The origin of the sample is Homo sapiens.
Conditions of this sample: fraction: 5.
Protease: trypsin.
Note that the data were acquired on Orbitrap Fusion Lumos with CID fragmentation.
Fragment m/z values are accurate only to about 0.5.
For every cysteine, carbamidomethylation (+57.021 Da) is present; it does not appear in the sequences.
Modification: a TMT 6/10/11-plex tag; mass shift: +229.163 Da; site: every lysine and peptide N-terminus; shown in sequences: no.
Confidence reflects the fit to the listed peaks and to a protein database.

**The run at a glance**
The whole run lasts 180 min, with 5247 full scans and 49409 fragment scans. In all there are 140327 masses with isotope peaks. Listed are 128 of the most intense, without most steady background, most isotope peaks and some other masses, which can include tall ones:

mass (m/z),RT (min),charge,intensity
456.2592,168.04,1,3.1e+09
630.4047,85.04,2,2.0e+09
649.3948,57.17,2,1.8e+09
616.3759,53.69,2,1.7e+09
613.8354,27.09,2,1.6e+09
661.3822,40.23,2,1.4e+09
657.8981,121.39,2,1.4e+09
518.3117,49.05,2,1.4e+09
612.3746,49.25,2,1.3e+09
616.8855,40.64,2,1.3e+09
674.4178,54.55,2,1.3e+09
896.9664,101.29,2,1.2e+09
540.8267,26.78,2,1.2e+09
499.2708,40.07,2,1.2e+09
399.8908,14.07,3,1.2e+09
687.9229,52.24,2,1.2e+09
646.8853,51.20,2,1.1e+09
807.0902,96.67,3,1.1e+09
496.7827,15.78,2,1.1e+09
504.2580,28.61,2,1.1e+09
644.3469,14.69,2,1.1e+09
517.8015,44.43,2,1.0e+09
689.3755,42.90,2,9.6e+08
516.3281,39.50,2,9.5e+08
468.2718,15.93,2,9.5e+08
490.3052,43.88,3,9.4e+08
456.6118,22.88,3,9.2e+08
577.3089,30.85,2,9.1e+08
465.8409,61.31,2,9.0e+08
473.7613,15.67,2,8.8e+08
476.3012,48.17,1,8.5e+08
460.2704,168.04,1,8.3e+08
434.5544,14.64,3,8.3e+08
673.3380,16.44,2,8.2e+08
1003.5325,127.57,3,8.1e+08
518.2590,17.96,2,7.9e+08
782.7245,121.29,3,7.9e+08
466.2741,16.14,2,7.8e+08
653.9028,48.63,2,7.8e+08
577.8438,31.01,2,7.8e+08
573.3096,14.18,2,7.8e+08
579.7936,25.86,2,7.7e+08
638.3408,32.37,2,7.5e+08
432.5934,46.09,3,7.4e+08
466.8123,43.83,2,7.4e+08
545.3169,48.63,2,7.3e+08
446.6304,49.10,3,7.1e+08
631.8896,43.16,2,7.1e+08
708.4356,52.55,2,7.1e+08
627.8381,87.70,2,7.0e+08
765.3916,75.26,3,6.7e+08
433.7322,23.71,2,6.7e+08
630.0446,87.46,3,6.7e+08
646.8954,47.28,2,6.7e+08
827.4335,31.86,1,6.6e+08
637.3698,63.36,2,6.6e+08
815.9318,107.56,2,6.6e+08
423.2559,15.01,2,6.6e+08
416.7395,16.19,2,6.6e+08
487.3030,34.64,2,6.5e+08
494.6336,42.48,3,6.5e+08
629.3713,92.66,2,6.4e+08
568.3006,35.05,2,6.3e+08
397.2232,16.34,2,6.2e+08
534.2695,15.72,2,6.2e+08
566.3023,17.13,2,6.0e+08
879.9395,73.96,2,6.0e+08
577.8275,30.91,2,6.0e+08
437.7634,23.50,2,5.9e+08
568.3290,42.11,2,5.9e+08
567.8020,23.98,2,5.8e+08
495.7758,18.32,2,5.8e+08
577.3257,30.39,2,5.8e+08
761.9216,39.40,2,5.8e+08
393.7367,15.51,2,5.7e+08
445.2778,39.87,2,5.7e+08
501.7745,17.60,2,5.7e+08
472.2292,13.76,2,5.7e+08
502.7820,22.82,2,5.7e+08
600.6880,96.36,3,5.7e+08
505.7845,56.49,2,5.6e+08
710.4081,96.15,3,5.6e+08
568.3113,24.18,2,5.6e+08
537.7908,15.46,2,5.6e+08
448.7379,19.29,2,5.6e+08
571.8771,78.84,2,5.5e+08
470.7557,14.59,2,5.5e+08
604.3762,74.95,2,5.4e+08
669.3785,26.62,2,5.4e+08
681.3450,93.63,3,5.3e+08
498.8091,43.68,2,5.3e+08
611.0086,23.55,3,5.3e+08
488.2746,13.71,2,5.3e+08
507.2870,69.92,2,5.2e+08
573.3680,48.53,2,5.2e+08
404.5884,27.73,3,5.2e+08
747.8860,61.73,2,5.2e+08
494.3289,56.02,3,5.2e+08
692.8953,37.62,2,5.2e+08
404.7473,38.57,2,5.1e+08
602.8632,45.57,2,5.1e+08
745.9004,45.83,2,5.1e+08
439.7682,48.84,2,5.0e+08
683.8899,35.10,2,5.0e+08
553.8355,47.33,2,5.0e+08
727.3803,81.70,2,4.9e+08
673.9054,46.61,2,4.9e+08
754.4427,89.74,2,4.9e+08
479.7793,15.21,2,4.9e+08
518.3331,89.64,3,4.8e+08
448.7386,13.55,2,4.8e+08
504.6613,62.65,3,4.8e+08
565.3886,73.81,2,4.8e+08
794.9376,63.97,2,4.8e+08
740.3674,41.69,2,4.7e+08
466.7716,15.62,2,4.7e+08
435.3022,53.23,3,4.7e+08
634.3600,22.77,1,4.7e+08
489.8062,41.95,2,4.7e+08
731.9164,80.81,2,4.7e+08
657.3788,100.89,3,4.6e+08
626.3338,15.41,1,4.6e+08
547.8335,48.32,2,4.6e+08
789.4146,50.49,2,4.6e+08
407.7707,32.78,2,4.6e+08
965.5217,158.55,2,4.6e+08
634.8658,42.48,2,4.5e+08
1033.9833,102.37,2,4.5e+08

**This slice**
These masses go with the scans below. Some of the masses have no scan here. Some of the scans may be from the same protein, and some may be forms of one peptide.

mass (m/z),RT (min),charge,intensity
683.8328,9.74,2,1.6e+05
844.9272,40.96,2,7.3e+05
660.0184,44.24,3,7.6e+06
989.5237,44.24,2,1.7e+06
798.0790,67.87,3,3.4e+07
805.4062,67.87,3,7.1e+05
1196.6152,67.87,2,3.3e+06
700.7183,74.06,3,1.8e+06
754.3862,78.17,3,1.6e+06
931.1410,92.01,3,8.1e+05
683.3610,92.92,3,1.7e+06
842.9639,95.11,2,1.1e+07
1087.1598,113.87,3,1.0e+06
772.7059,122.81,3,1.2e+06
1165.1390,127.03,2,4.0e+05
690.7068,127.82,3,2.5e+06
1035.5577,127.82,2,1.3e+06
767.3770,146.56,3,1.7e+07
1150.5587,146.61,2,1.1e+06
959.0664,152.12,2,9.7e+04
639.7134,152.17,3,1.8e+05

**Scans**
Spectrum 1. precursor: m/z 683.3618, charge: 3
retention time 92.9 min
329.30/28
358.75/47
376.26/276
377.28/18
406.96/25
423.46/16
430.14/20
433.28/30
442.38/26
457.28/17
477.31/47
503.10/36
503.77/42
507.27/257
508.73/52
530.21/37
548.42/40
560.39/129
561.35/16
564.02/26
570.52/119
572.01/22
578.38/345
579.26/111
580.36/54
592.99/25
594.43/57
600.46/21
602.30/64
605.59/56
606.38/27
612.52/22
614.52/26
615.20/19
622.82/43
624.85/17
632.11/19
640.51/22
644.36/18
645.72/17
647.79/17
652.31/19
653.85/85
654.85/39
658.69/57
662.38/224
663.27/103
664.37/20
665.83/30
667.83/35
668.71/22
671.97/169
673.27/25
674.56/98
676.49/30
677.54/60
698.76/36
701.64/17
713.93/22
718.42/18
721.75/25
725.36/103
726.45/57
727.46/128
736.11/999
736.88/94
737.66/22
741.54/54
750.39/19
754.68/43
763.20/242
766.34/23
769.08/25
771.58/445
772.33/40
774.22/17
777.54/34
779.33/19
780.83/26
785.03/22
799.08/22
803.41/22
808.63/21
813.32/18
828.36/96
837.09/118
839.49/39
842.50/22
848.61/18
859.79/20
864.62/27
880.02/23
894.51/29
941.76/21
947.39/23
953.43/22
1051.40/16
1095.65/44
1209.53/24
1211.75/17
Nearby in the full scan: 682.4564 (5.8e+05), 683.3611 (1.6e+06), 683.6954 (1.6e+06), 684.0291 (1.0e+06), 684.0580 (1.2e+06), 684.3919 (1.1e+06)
Candidates:
1. VLYATSCANNFAMK 0.99
Peak assignments: 376.26 = y1; 507.27 = y2; 578.38 = y3; 725.36 = y4; 839.49 = y5; 953.43 = y6; 329.30 = b1; 442.38 = b2; 676.49 = b4; 777.54 = b5; 864.62 = b6; 1095.65 = b8; 1209.53 = b9; 662.38 = b10^2; 736.11 = b11^2; 771.58 = b12^2; 837.09 = b13^2; 560.39 = y3-H2O; 828.36 = b13-H2O^2 or b13-NH3^2; 377.28 = y1 isotope; 561.35 = y3-H2O isotope; 579.26 = y3 isotope; 726.45 = y4 isotope

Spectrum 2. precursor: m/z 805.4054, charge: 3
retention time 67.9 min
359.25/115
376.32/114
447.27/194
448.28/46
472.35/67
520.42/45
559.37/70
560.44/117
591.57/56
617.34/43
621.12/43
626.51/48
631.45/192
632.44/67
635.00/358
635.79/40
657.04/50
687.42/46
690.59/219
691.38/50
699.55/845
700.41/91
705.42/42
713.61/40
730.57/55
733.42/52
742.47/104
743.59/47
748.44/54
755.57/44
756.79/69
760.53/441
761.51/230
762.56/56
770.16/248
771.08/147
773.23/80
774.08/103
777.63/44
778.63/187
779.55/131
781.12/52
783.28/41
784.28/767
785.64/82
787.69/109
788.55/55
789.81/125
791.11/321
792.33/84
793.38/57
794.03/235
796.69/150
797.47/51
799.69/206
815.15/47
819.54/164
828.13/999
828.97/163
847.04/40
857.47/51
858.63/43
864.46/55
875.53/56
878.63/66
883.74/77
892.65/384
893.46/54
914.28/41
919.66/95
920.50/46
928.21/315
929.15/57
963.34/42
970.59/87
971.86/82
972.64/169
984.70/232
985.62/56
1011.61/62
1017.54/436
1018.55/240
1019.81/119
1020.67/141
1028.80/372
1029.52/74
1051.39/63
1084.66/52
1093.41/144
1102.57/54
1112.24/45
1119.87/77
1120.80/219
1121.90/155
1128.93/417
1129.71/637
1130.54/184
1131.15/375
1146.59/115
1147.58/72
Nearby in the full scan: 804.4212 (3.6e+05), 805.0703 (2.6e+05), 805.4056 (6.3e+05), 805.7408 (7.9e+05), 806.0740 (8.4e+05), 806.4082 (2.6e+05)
Candidates: none found

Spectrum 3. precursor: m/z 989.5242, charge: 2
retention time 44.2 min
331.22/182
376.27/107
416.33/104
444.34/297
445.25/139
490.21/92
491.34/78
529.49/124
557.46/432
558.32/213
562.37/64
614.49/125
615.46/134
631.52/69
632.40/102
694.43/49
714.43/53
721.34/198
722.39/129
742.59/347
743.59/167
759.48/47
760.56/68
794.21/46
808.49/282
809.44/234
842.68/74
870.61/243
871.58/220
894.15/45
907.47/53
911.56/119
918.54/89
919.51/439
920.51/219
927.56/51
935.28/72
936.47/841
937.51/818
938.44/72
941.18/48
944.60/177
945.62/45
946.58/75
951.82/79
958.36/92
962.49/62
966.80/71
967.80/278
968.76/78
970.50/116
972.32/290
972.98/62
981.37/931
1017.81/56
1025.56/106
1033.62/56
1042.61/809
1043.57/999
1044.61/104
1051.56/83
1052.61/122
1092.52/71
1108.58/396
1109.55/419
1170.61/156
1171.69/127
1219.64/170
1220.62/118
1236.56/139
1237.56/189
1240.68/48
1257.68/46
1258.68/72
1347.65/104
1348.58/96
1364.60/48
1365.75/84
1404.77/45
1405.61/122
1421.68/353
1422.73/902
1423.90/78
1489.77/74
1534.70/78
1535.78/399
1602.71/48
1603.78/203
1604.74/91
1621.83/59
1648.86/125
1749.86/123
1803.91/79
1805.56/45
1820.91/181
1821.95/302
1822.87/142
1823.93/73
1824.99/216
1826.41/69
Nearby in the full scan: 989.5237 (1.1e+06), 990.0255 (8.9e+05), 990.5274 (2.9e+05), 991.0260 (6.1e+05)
Candidates:
1. TIIGQQGDQSCANK 0.99
Peak assignments: 376.27 = y1; 721.34 = y4; 808.49 = y5; 936.47 = y6; 1051.56 = y7; 1108.58 = y8; 1236.56 = y9; 1364.60 = y10; 1421.68 = y11; 1534.70 = y12; 331.22 = b1; 444.34 = b2; 557.46 = b3; 614.49 = b4; 742.59 = b5; 870.61 = b6; 927.56 = b7; 1042.61 = b8; 1170.61 = b9; 1257.68 = b10; 1602.71 = b13; 918.54 = y6-H2O; 919.51 = y6-NH3; 1033.62 = y7-H2O; 1219.64 = y9-NH3; 1347.65 = y10-NH3; 1404.77 = y11-NH3; 1025.56 = b8-NH3; 1240.68 = b10-NH3; 416.33 = a2; 529.49 = a3; 714.43 = a5; 842.68 = a6; 981.37 = parent-NH3^2; 558.32 = b3 isotope; 743.59 = b5 isotope; 920.51 = y6-NH3 isotope; 1171.69 = b9 isotope; 1220.62 = y9-NH3 isotope; 1348.58 = y10-NH3 isotope

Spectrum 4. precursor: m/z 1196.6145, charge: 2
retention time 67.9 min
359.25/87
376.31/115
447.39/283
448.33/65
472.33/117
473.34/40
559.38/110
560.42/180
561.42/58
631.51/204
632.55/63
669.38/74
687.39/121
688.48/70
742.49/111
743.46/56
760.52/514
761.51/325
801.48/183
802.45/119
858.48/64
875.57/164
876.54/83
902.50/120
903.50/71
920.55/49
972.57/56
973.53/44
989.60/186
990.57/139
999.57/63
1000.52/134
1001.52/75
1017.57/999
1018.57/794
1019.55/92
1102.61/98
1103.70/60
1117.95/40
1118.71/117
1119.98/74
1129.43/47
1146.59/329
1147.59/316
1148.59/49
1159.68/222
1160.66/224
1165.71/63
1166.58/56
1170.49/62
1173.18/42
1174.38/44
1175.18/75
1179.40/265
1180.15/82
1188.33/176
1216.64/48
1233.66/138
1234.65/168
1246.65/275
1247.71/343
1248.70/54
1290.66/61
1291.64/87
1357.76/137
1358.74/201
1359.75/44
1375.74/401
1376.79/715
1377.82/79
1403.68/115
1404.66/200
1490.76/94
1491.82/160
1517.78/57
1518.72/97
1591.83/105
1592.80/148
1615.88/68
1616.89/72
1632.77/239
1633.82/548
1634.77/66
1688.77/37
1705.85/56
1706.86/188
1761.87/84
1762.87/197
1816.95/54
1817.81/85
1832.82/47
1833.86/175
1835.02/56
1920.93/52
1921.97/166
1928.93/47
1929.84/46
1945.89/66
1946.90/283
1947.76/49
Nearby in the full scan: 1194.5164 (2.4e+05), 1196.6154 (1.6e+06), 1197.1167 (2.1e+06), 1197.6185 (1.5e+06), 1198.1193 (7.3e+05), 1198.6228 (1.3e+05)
Candidates:
1. ELSQNTDESGLNDEAIAK 0.99
Peak assignments: 376.31 = y1; 447.39 = y2; 560.42 = y3; 631.51 = y4; 760.52 = y5; 875.57 = y6; 989.60 = y7; 1102.61 = y8; 1159.68 = y9; 1246.65 = y10; 1375.74 = y11; 1490.76 = y12; 1591.83 = y13; 1705.85 = y14; 1833.86 = y15; 1920.93 = y16; 359.25 = b1; 472.33 = b2; 559.38 = b3; 687.39 = b4; 801.48 = b5; 902.50 = b6; 1017.57 = b7; 1146.59 = b8; 1233.66 = b9; 1290.66 = b10; 1403.68 = b11; 1517.78 = b12; 1632.77 = b13; 1761.87 = b14; 1832.82 = b15; 1945.89 = b16; 742.49 = y5-H2O; 858.48 = y6-NH3; 972.57 = y7-NH3; 1357.76 = y11-H2O; 1358.74 = y11-NH3; 1688.77 = y14-NH3; 1816.95 = y15-NH3; 669.38 = b4-H2O; 999.57 = b7-H2O; 1000.52 = b7-NH3; 1129.43 = b8-NH3; 1216.64 = b9-NH3; 1615.88 = b13-NH3; 1928.93 = b16-NH3; 448.33 = y2 isotope; 473.34 = b2 isotope; 561.42 = y3 isotope; 632.55 = y4 isotope; 761.51 = y5 isotope; 802.45 = b5 isotope; 876.54 = y6 isotope; 903.50 = b6 isotope; 973.53 = y7-NH3 isotope; 990.57 = y7 isotope; 1001.52 = b7-NH3 isotope; 1018.57 = b7 isotope; 1103.70 = y8 isotope; 1359.75 = y11-NH3 isotope; 1616.89 = b13-NH3 isotope; 1835.02 = y15 isotope; 1929.84 = b16-NH3 isotope

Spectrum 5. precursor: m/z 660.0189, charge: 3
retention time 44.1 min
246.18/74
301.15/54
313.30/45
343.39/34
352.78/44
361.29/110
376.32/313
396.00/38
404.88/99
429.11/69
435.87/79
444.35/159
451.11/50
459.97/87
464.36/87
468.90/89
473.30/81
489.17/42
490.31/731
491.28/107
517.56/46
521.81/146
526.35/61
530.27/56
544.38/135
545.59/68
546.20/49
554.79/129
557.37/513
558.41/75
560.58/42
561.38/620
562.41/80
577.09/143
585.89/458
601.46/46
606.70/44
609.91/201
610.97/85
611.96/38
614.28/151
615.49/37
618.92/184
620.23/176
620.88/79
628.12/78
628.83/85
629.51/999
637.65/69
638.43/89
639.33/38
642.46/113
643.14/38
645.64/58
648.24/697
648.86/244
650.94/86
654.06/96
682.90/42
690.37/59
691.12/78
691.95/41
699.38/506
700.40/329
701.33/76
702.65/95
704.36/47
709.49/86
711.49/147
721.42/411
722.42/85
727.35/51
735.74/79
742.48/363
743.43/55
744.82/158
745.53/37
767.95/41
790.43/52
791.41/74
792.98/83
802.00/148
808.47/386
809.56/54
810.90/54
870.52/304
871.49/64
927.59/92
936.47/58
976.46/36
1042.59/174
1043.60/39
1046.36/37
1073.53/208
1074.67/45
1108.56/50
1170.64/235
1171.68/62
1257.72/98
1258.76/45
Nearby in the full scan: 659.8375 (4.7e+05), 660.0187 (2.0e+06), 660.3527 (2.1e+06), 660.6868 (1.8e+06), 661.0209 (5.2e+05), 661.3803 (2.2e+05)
The same neutral mass as scan 3, in a different charge state and at about the same time. The peaks in common include scan 3's b8, b9, b10, y1, y4, y5, y6 and y8.
Candidates:
1. TIIGQQGDQSCANK 0.99
Peak assignments: 376.32 = y1; 490.31 = y2; 561.38 = y3; 721.42 = y4; 361.29 = y4^2; 808.47 = y5; 404.88 = y5^2; 936.47 = y6; 468.90 = y6^2; 526.35 = y7^2; 1108.56 = y8; 554.79 = y8^2; 618.92 = y9^2; 682.90 = y10^2; 711.49 = y11^2; 767.95 = y12^2; 444.35 = b2; 557.37 = b3; 614.28 = b4; 742.48 = b5; 870.52 = b6; 927.59 = b7; 464.36 = b7^2; 1042.59 = b8; 521.81 = b8^2; 1170.64 = b9; 585.89 = b9^2; 1257.72 = b10; 629.51 = b10^2; 709.49 = b11^2; 744.82 = b12^2; 802.00 = b13^2; 473.30 = y2-NH3; 544.38 = y3-NH3; 704.36 = y4-NH3; 790.43 = y5-H2O; 791.41 = y5-NH3; 609.91 = y9-H2O^2; 792.98 = b13-H2O^2; 654.06 = parent-H2O^3; 491.28 = y2 isotope; 558.41 = b3 isotope; 562.41 = y3 isotope; 722.42 = y4 isotope; 743.43 = b5 isotope; 809.56 = y5 isotope; 871.49 = b6 isotope; 1043.60 = b8 isotope; 1171.68 = b9 isotope; 1258.76 = b10 isotope

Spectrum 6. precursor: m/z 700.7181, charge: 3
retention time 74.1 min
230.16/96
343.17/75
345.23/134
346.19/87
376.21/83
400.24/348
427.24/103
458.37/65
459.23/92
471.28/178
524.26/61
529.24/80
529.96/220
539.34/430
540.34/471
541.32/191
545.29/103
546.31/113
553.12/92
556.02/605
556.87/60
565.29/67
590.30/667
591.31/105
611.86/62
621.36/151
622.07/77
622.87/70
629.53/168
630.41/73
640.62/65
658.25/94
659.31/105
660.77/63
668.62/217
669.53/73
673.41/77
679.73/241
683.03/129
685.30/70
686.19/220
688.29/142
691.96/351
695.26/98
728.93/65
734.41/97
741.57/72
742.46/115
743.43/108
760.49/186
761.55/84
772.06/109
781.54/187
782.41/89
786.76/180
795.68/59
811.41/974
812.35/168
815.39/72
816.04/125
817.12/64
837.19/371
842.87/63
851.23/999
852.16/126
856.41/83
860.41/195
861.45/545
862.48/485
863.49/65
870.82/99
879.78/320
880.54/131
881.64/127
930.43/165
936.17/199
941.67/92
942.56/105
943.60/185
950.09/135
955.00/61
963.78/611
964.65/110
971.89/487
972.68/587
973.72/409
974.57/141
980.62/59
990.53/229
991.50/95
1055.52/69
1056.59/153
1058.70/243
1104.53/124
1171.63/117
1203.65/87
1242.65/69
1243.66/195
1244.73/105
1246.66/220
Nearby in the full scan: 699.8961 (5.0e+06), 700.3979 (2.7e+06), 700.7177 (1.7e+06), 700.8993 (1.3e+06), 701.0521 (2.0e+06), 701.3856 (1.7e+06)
Candidates:
1. LQSAMTEGGVVLREPQR 0.99
Peak assignments: 400.24 = y3; 529.24 = y4; 685.30 = y5; 556.02 = y10^2; 772.06 = y14^2; 815.39 = y15^2; 879.78 = y16^2; 471.28 = b2; 629.53 = b4; 760.49 = b5; 861.45 = b6; 990.53 = b7; 524.26 = b8^2; 1104.53 = b9; 553.12 = b9^2; 1203.65 = b10; 786.76 = b13^2; 851.23 = b14^2; 963.78 = b16^2; 540.34 = b3-H2O; 742.46 = b5-H2O; 541.32 = b3-H2O isotope; 630.41 = b4 isotope; 761.55 = b5 isotope; 991.50 = b7 isotope

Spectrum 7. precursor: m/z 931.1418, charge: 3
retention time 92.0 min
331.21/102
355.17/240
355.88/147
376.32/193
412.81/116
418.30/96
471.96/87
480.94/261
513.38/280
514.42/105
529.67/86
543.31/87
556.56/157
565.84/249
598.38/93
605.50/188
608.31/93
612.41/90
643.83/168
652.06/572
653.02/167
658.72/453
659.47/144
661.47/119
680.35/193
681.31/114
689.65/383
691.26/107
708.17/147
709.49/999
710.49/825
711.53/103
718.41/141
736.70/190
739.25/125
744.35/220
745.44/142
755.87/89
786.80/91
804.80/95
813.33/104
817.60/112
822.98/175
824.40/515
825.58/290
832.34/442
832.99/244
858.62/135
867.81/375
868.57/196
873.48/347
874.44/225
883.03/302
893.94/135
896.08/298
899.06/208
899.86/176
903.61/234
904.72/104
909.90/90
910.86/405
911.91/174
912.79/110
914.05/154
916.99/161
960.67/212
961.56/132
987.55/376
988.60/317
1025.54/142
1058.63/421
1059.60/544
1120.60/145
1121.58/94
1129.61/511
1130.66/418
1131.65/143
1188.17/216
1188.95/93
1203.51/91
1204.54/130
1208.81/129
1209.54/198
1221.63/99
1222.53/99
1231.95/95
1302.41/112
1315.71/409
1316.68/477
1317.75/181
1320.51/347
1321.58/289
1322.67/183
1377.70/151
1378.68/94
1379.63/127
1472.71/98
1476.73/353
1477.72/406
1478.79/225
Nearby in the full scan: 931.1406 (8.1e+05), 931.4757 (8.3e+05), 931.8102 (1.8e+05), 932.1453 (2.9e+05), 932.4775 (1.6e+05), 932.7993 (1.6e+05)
Candidates:
1. TSPTQESCTVGVWAAYDPVHK 0.99
Peak assignments: 376.32 = y1; 513.38 = y2; 612.41 = y3; 709.49 = y4; 824.40 = y5; 412.81 = y5^2; 987.55 = y6; 1058.63 = y7; 1129.61 = y8; 1315.71 = y9; 708.17 = y10^2; 736.70 = y11^2; 331.21 = b1; 418.30 = b2; 744.35 = b5; 873.48 = b6; 1120.60 = b8; 1221.63 = b9; 1320.51 = b10; 1377.70 = b11; 689.65 = b11^2; 1476.73 = b12; 832.34 = b13^2; 867.81 = b14^2; 1208.81 = b20^2; 598.38 = b4-H2O; 1204.54 = b9-NH3; 652.06 = b10-H2O^2; 680.35 = b11-H2O^2; 858.62 = b14-H2O^2; 514.42 = y2 isotope; 825.58 = y5 isotope; 874.44 = b6 isotope; 1121.58 = b8 isotope; 1130.66 = y8 isotope; 1321.58 = b10 isotope; 1378.68 = b11 isotope; 1477.72 = b12 isotope

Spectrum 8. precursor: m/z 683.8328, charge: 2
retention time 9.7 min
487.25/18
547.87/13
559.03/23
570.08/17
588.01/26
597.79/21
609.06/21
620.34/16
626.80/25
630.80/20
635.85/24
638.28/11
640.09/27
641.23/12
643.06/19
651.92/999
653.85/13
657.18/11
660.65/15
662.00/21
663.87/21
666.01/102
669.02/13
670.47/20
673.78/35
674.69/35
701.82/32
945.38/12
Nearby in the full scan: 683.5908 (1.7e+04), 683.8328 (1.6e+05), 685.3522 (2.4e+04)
Candidates: unassigned

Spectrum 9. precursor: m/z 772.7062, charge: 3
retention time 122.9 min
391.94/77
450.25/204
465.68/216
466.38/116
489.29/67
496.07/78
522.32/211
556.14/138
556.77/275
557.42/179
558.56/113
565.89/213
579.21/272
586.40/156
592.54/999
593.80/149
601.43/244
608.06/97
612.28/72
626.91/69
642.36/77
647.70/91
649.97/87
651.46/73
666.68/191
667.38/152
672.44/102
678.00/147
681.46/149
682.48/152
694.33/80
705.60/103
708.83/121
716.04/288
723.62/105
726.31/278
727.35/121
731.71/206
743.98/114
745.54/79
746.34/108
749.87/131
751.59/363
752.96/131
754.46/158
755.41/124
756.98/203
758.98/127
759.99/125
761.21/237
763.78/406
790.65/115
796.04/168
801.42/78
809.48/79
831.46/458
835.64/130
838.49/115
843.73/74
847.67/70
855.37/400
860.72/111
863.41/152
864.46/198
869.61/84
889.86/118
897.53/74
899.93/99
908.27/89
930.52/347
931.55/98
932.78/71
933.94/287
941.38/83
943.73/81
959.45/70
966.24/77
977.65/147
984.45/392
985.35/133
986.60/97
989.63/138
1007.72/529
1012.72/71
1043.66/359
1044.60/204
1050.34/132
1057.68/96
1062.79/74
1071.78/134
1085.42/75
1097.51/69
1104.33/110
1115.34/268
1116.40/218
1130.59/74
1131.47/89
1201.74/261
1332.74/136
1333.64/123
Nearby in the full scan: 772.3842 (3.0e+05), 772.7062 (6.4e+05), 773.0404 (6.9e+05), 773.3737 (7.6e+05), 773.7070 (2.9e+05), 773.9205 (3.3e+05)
Candidates:
1. TLNASDVLSAMEEM[+15.9949]EFQR 0.99
Peak assignments: 450.25 = y3; 579.21 = y4; 726.31 = y5; 855.37 = y6; 984.45 = y7; 1115.34 = y8; 593.80 = y9^2; 831.46 = b6; 930.52 = b7; 1043.66 = b8; 1130.59 = b9; 565.89 = b9^2; 1201.74 = b10; 1332.74 = b11; 796.04 = b13^2; 869.61 = b14^2; 933.94 = b15^2; 1007.72 = b16^2; 1071.78 = b17^2; 1097.51 = y8-H2O; 612.28 = b4-NH3; 592.54 = b10-H2O^2; 601.43 = b10^2 or a4; 727.35 = y5 isotope; 931.55 = b7 isotope; 985.35 = y7 isotope; 1044.60 = b8 isotope; 1116.40 = y8 isotope; 1333.64 = b11 isotope

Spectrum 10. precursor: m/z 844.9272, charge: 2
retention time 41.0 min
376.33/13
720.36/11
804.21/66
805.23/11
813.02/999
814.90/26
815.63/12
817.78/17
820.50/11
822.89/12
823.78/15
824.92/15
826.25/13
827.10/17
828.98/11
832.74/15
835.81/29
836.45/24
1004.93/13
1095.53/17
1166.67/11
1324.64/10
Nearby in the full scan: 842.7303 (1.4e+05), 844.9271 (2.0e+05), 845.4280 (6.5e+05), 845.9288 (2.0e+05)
Candidates:
1. ATSCANNFAM[+15.9949]K 0.80
Peak assignments: 376.33 = y1; 720.36 = b5; 1095.53 = b8; 835.81 = parent-H2O^2

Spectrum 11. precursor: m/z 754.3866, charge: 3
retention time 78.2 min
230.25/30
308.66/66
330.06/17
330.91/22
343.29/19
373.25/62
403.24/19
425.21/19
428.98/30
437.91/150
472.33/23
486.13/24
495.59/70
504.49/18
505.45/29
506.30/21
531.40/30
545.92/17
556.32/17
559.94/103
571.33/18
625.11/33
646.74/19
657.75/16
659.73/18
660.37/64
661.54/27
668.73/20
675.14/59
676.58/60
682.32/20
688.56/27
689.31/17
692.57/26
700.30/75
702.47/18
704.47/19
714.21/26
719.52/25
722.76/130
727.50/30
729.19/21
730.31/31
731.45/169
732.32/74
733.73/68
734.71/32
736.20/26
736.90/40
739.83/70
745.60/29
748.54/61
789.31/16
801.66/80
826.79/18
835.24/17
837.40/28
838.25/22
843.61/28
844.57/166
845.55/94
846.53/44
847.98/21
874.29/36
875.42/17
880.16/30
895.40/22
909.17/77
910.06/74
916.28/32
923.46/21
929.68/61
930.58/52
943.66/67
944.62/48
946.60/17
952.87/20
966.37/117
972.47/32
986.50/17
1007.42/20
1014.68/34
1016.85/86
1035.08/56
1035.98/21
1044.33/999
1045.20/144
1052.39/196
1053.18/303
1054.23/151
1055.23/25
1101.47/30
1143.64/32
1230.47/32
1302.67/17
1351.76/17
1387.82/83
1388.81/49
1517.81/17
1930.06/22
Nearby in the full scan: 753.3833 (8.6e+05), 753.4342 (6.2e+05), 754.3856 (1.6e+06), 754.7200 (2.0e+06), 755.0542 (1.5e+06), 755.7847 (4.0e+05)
Candidates:
1. TISEAIVAEEDEEGRLDR 0.99
Peak assignments: 745.60 = y6; 373.25 = y6^2; 437.91 = y7^2; 559.94 = y9^2; 801.66 = y14^2; 966.37 = y17^2; 531.40 = b3; 731.45 = b5; 844.57 = b6; 943.66 = b7; 1014.68 = b8; 1143.64 = b9; 1387.82 = b11; 1044.33 = b17^2; 727.50 = y6-H2O; 972.47 = y8-NH3; 1035.08 = b17-H2O^2; 732.32 = b5 isotope; 845.55 = b6 isotope; 944.62 = b7 isotope; 1388.81 = b11 isotope

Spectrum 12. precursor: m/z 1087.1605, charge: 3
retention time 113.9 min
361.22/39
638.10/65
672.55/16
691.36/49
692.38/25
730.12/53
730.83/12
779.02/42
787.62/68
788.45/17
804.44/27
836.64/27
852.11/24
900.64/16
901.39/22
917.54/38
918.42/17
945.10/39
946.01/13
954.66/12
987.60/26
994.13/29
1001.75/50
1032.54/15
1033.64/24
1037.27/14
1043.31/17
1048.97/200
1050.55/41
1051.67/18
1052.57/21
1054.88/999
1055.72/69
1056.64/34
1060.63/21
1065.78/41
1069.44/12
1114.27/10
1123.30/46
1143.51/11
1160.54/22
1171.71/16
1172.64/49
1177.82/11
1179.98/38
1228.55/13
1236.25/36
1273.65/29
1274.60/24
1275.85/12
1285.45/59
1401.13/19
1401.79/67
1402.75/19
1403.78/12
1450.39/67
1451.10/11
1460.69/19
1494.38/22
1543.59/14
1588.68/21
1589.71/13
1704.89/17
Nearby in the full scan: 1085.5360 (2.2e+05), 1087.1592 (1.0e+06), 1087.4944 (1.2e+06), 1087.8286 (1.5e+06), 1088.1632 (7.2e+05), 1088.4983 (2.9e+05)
Candidates:
1. KEEENADS[+79.9663]DDEGELQDLLSQDWR 0.99
Peak assignments: 361.22 = y2; 691.36 = y5; 804.44 = y6; 917.54 = y7; 1160.54 = y9; 1273.65 = y10; 1588.68 = y13; 779.02 = b9^2; 836.64 = b10^2; 1050.55 = b14^2; 1285.45 = b18^2; 1450.39 = b21^2; 730.12 = b9-H3PO4^2; 787.62 = b10-H3PO4^2; 852.11 = b11-H3PO4^2; 945.10 = b13-H3PO4^2; 1001.75 = b14-H3PO4^2; 1065.78 = b15-H3PO4^2; 1123.30 = b16-H3PO4^2; 1179.98 = b17-H3PO4^2; 1236.25 = b18-H3PO4^2; 1494.38 = b22-H3PO4^2; 1060.63 = a5; 1054.88 = parent-H3PO4^3; 692.38 = y5 isotope; 918.42 = y7 isotope; 1589.71 = y13 isotope

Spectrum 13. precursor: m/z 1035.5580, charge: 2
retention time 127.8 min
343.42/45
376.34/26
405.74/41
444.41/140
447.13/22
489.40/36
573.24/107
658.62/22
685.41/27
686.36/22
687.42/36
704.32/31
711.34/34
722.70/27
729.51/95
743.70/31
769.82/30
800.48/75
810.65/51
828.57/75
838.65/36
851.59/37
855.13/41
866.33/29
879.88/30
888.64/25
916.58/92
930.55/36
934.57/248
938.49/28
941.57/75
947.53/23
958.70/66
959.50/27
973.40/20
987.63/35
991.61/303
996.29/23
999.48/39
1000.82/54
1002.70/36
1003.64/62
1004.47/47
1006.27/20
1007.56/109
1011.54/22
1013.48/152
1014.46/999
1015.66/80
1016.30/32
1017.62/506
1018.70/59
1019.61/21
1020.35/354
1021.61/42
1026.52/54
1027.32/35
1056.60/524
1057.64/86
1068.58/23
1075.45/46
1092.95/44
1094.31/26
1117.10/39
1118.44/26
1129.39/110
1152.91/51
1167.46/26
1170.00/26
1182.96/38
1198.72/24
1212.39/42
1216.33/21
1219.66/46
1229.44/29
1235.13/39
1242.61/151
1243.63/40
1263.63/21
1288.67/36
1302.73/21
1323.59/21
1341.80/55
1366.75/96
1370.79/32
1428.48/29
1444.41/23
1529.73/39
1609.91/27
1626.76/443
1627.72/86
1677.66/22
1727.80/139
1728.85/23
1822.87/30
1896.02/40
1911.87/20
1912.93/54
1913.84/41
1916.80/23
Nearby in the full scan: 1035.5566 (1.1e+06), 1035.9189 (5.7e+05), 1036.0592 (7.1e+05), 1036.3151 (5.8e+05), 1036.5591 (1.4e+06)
Candidates:
1. LTPTSVLDYFGTGSVQR 0.99
Peak assignments: 489.40 = y4; 704.32 = y7; 1014.46 = y9; 1129.39 = y10; 1242.61 = y11; 1341.80 = y12; 1529.73 = y14; 1626.76 = y15; 1727.80 = y16; 444.41 = b2; 729.51 = b5; 828.57 = b6; 941.57 = b7; 1056.60 = b8; 1219.66 = b9; 1366.75 = b10; 1896.02 = b16; 687.42 = y7-NH3; 1323.59 = y12-H2O; 711.34 = b5-H2O; 800.48 = a6; 1026.52 = parent-H2O^2; 1015.66 = y9 isotope; 1057.64 = b8 isotope; 1243.63 = y11 isotope; 1627.72 = y15 isotope; 1728.85 = y16 isotope

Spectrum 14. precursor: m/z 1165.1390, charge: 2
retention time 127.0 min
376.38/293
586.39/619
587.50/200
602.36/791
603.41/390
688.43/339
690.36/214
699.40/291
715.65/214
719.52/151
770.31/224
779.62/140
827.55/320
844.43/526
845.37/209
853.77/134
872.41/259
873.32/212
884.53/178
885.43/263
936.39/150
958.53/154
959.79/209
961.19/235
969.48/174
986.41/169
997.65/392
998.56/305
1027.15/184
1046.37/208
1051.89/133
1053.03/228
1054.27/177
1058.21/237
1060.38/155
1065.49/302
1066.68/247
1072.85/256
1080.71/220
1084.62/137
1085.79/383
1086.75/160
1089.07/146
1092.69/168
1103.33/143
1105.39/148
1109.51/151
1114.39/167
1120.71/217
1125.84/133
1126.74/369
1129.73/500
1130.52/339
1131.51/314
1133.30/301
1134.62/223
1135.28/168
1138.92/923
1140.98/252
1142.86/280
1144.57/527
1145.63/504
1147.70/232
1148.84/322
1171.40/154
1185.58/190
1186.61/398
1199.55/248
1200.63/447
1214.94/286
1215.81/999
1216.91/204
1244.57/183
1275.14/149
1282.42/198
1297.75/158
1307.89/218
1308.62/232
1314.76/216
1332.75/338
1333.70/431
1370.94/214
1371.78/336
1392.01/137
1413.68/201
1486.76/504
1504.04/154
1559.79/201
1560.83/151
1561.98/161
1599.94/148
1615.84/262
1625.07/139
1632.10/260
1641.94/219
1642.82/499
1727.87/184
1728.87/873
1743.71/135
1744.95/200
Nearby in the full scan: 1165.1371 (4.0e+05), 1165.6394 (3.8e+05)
Candidates:
1. LQDLAGGIFPEDEIPEK 0.99
Peak assignments: 376.38 = y1; 602.36 = y3; 715.65 = y4; 844.43 = y5; 1185.58 = y8; 1332.75 = y9; 1559.79 = y12; 586.39 = b3; 699.40 = b4; 827.55 = b6; 884.53 = b7; 997.65 = b8; 1144.57 = b9; 1370.94 = b11; 1727.87 = b14; 1314.76 = y9-H2O; 587.50 = b3 isotope; 603.41 = y3 isotope; 845.37 = y5 isotope; 998.56 = b8 isotope; 1560.83 = y12 isotope

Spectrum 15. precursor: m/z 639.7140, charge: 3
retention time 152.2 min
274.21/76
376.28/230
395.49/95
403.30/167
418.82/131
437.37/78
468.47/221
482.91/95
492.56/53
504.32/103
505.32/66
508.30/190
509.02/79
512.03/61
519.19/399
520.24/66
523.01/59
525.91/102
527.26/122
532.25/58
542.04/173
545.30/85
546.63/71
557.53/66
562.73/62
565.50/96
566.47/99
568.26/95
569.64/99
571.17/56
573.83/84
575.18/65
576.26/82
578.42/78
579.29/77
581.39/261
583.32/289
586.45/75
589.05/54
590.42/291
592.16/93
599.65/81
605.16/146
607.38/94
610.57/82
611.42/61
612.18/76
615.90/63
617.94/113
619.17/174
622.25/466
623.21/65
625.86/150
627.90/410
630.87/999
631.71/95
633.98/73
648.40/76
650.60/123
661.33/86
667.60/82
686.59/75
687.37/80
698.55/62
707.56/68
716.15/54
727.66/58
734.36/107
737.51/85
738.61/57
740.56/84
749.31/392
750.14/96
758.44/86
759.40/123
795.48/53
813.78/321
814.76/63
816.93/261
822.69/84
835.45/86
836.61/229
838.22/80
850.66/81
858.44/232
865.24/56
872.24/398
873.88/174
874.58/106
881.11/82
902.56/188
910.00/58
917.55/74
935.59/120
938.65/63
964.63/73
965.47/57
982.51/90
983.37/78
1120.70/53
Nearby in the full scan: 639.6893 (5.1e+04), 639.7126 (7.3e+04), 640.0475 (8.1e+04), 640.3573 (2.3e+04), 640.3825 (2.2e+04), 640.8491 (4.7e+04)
Candidates:
1. LAIPIVVFTETTEVR 0.99
Peak assignments: 274.21 = y2; 403.30 = y3; 504.32 = y4; 605.16 = y5; 734.36 = y6; 835.45 = y7; 982.51 = y8; 527.26 = b3; 737.51 = b5; 836.61 = b6; 935.59 = b7; 468.47 = b7^2; 542.04 = b8^2; 707.56 = b11^2; 822.69 = b13^2; 872.24 = b14^2; 749.31 = b12-H2O^2; 813.78 = b13-H2O^2

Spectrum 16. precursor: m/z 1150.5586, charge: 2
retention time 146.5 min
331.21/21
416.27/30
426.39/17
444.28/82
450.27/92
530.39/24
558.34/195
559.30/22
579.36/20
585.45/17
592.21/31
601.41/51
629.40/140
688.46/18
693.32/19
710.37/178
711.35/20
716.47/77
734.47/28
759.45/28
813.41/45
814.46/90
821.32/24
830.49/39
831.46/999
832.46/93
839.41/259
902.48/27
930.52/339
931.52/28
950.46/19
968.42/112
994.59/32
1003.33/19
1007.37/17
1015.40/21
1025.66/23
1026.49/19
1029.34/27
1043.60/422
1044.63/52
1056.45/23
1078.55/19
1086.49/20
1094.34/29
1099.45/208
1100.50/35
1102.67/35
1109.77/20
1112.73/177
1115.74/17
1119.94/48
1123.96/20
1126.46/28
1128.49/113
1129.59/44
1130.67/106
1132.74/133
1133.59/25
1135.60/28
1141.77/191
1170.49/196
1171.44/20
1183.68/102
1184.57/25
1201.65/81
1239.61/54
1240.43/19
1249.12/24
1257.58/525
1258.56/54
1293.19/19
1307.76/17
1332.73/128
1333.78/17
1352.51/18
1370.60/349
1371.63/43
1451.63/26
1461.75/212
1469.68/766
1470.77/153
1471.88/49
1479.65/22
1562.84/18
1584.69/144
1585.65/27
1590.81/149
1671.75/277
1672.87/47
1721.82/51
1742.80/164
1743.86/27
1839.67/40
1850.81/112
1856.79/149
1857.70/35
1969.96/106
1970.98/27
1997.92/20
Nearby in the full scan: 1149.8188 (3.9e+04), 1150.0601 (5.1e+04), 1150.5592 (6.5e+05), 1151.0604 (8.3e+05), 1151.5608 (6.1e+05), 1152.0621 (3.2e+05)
Relative to scan 9, the neutral mass is about 15.99 Da lighter. Recurring here: that scan's b6, b7, b8, b9, b10, b11, y3 and y4. Moved by the same mass: that scan's y5 to 710.37, y6 to 839.41, y7 to 968.42, y8 to 1099.45.
Candidates:
1. TLNASDVLSAMEEMEFQR 0.99
Peak assignments: 450.27 = y3; 579.36 = y4; 710.37 = y5; 839.41 = y6; 968.42 = y7; 1099.45 = y8; 1170.49 = y9; 1257.58 = y10; 1370.60 = y11; 1469.68 = y12; 1584.69 = y13; 1671.75 = y14; 1742.80 = y15; 1856.79 = y16; 1969.96 = y17; 331.21 = b1; 444.28 = b2; 558.34 = b3; 629.40 = b4; 716.47 = b5; 831.46 = b6; 930.52 = b7; 1043.60 = b8; 1130.67 = b9; 1201.65 = b10; 1332.73 = b11; 1461.75 = b12; 1590.81 = b13; 1721.82 = b14; 1850.81 = b15; 1997.92 = b16; 693.32 = y5-NH3; 821.32 = y6-H2O; 1239.61 = y10-H2O; 1451.63 = y12-H2O; 813.41 = b6-H2O; 814.46 = b6-NH3; 1025.66 = b8-H2O; 1112.73 = b9-H2O; 1183.68 = b10-H2O; 416.27 = a2; 530.39 = a3; 601.41 = a4; 902.48 = a7; 1102.67 = a9; 1141.77 = parent-H2O^2; 559.30 = b3 isotope; 711.35 = y5 isotope; 832.46 = b6 isotope; 931.52 = b7 isotope; 1044.63 = b8 isotope; 1100.50 = y8 isotope; 1171.44 = y9 isotope; 1258.56 = y10 isotope; 1333.78 = b11 isotope; 1371.63 = y11 isotope; 1470.77 = y12 isotope; 1585.65 = y13 isotope; 1672.87 = y14 isotope; 1743.86 = y15 isotope; 1857.70 = y16 isotope; 1970.98 = y17 isotope

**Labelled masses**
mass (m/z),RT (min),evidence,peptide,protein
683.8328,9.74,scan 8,no label,-
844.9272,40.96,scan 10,ATSCANNFAM[+15.9949]K (uncertain),"POLE3, if the peptide is right"
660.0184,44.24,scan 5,TIIGQQGDQSCANK,RFC1
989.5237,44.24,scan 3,TIIGQQGDQSCANK,RFC1
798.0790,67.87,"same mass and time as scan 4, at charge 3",ELSQNTDESGLNDEAIAK,RFC1
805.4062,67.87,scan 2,no label,-
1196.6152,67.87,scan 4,ELSQNTDESGLNDEAIAK,RFC1
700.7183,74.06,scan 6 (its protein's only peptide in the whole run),LQSAMTEGGVVLREPQR,MRPL18 (rests on one peptide)
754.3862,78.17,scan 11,TISEAIVAEEDEEGRLDR,ZNF830
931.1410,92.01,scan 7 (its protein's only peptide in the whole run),TSPTQESCTVGVWAAYDPVHK,ZFYVE1 (rests on one peptide)
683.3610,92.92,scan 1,VLYATSCANNFAMK,POLE3
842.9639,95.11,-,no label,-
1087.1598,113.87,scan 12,KEEENADS[+79.9663]DDEGELQDLLSQDWR,ZNF830
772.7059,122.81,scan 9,TLNASDVLSAMEEM[+15.9949]EFQR,POLE3
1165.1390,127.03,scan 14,LQDLAGGIFPEDEIPEK,RRP1
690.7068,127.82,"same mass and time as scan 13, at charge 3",LTPTSVLDYFGTGSVQR,RFC1
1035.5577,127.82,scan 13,LTPTSVLDYFGTGSVQR,RFC1
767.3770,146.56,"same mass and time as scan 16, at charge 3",TLNASDVLSAMEEMEFQR,POLE3
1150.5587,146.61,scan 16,TLNASDVLSAMEEMEFQR,POLE3
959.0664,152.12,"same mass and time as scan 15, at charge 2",LAIPIVVFTETTEVR,UBA6
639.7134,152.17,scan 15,LAIPIVVFTETTEVR,UBA6

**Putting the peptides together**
- Scans 1, 9 and 16: 2 peptides of DNA polymerase epsilon subunit 3 (POLE3, Q9NRF9). These scans cover residues 45-58 and 63-80 of its 147 residues. Scan 10 may belong here too.
- Scans 3, 4, 5 and 13: 3 peptides of Replication factor C subunit 1 (RFC1, P35251). These scans cover residues 160-176, 188-205 and 597-610 of its 1148 residues.
- Scans 11 and 12: 2 peptides of Zinc finger protein 830 (ZNF830, Q96NB3). These scans cover residues 286-303 and 344-366 of its 372 residues.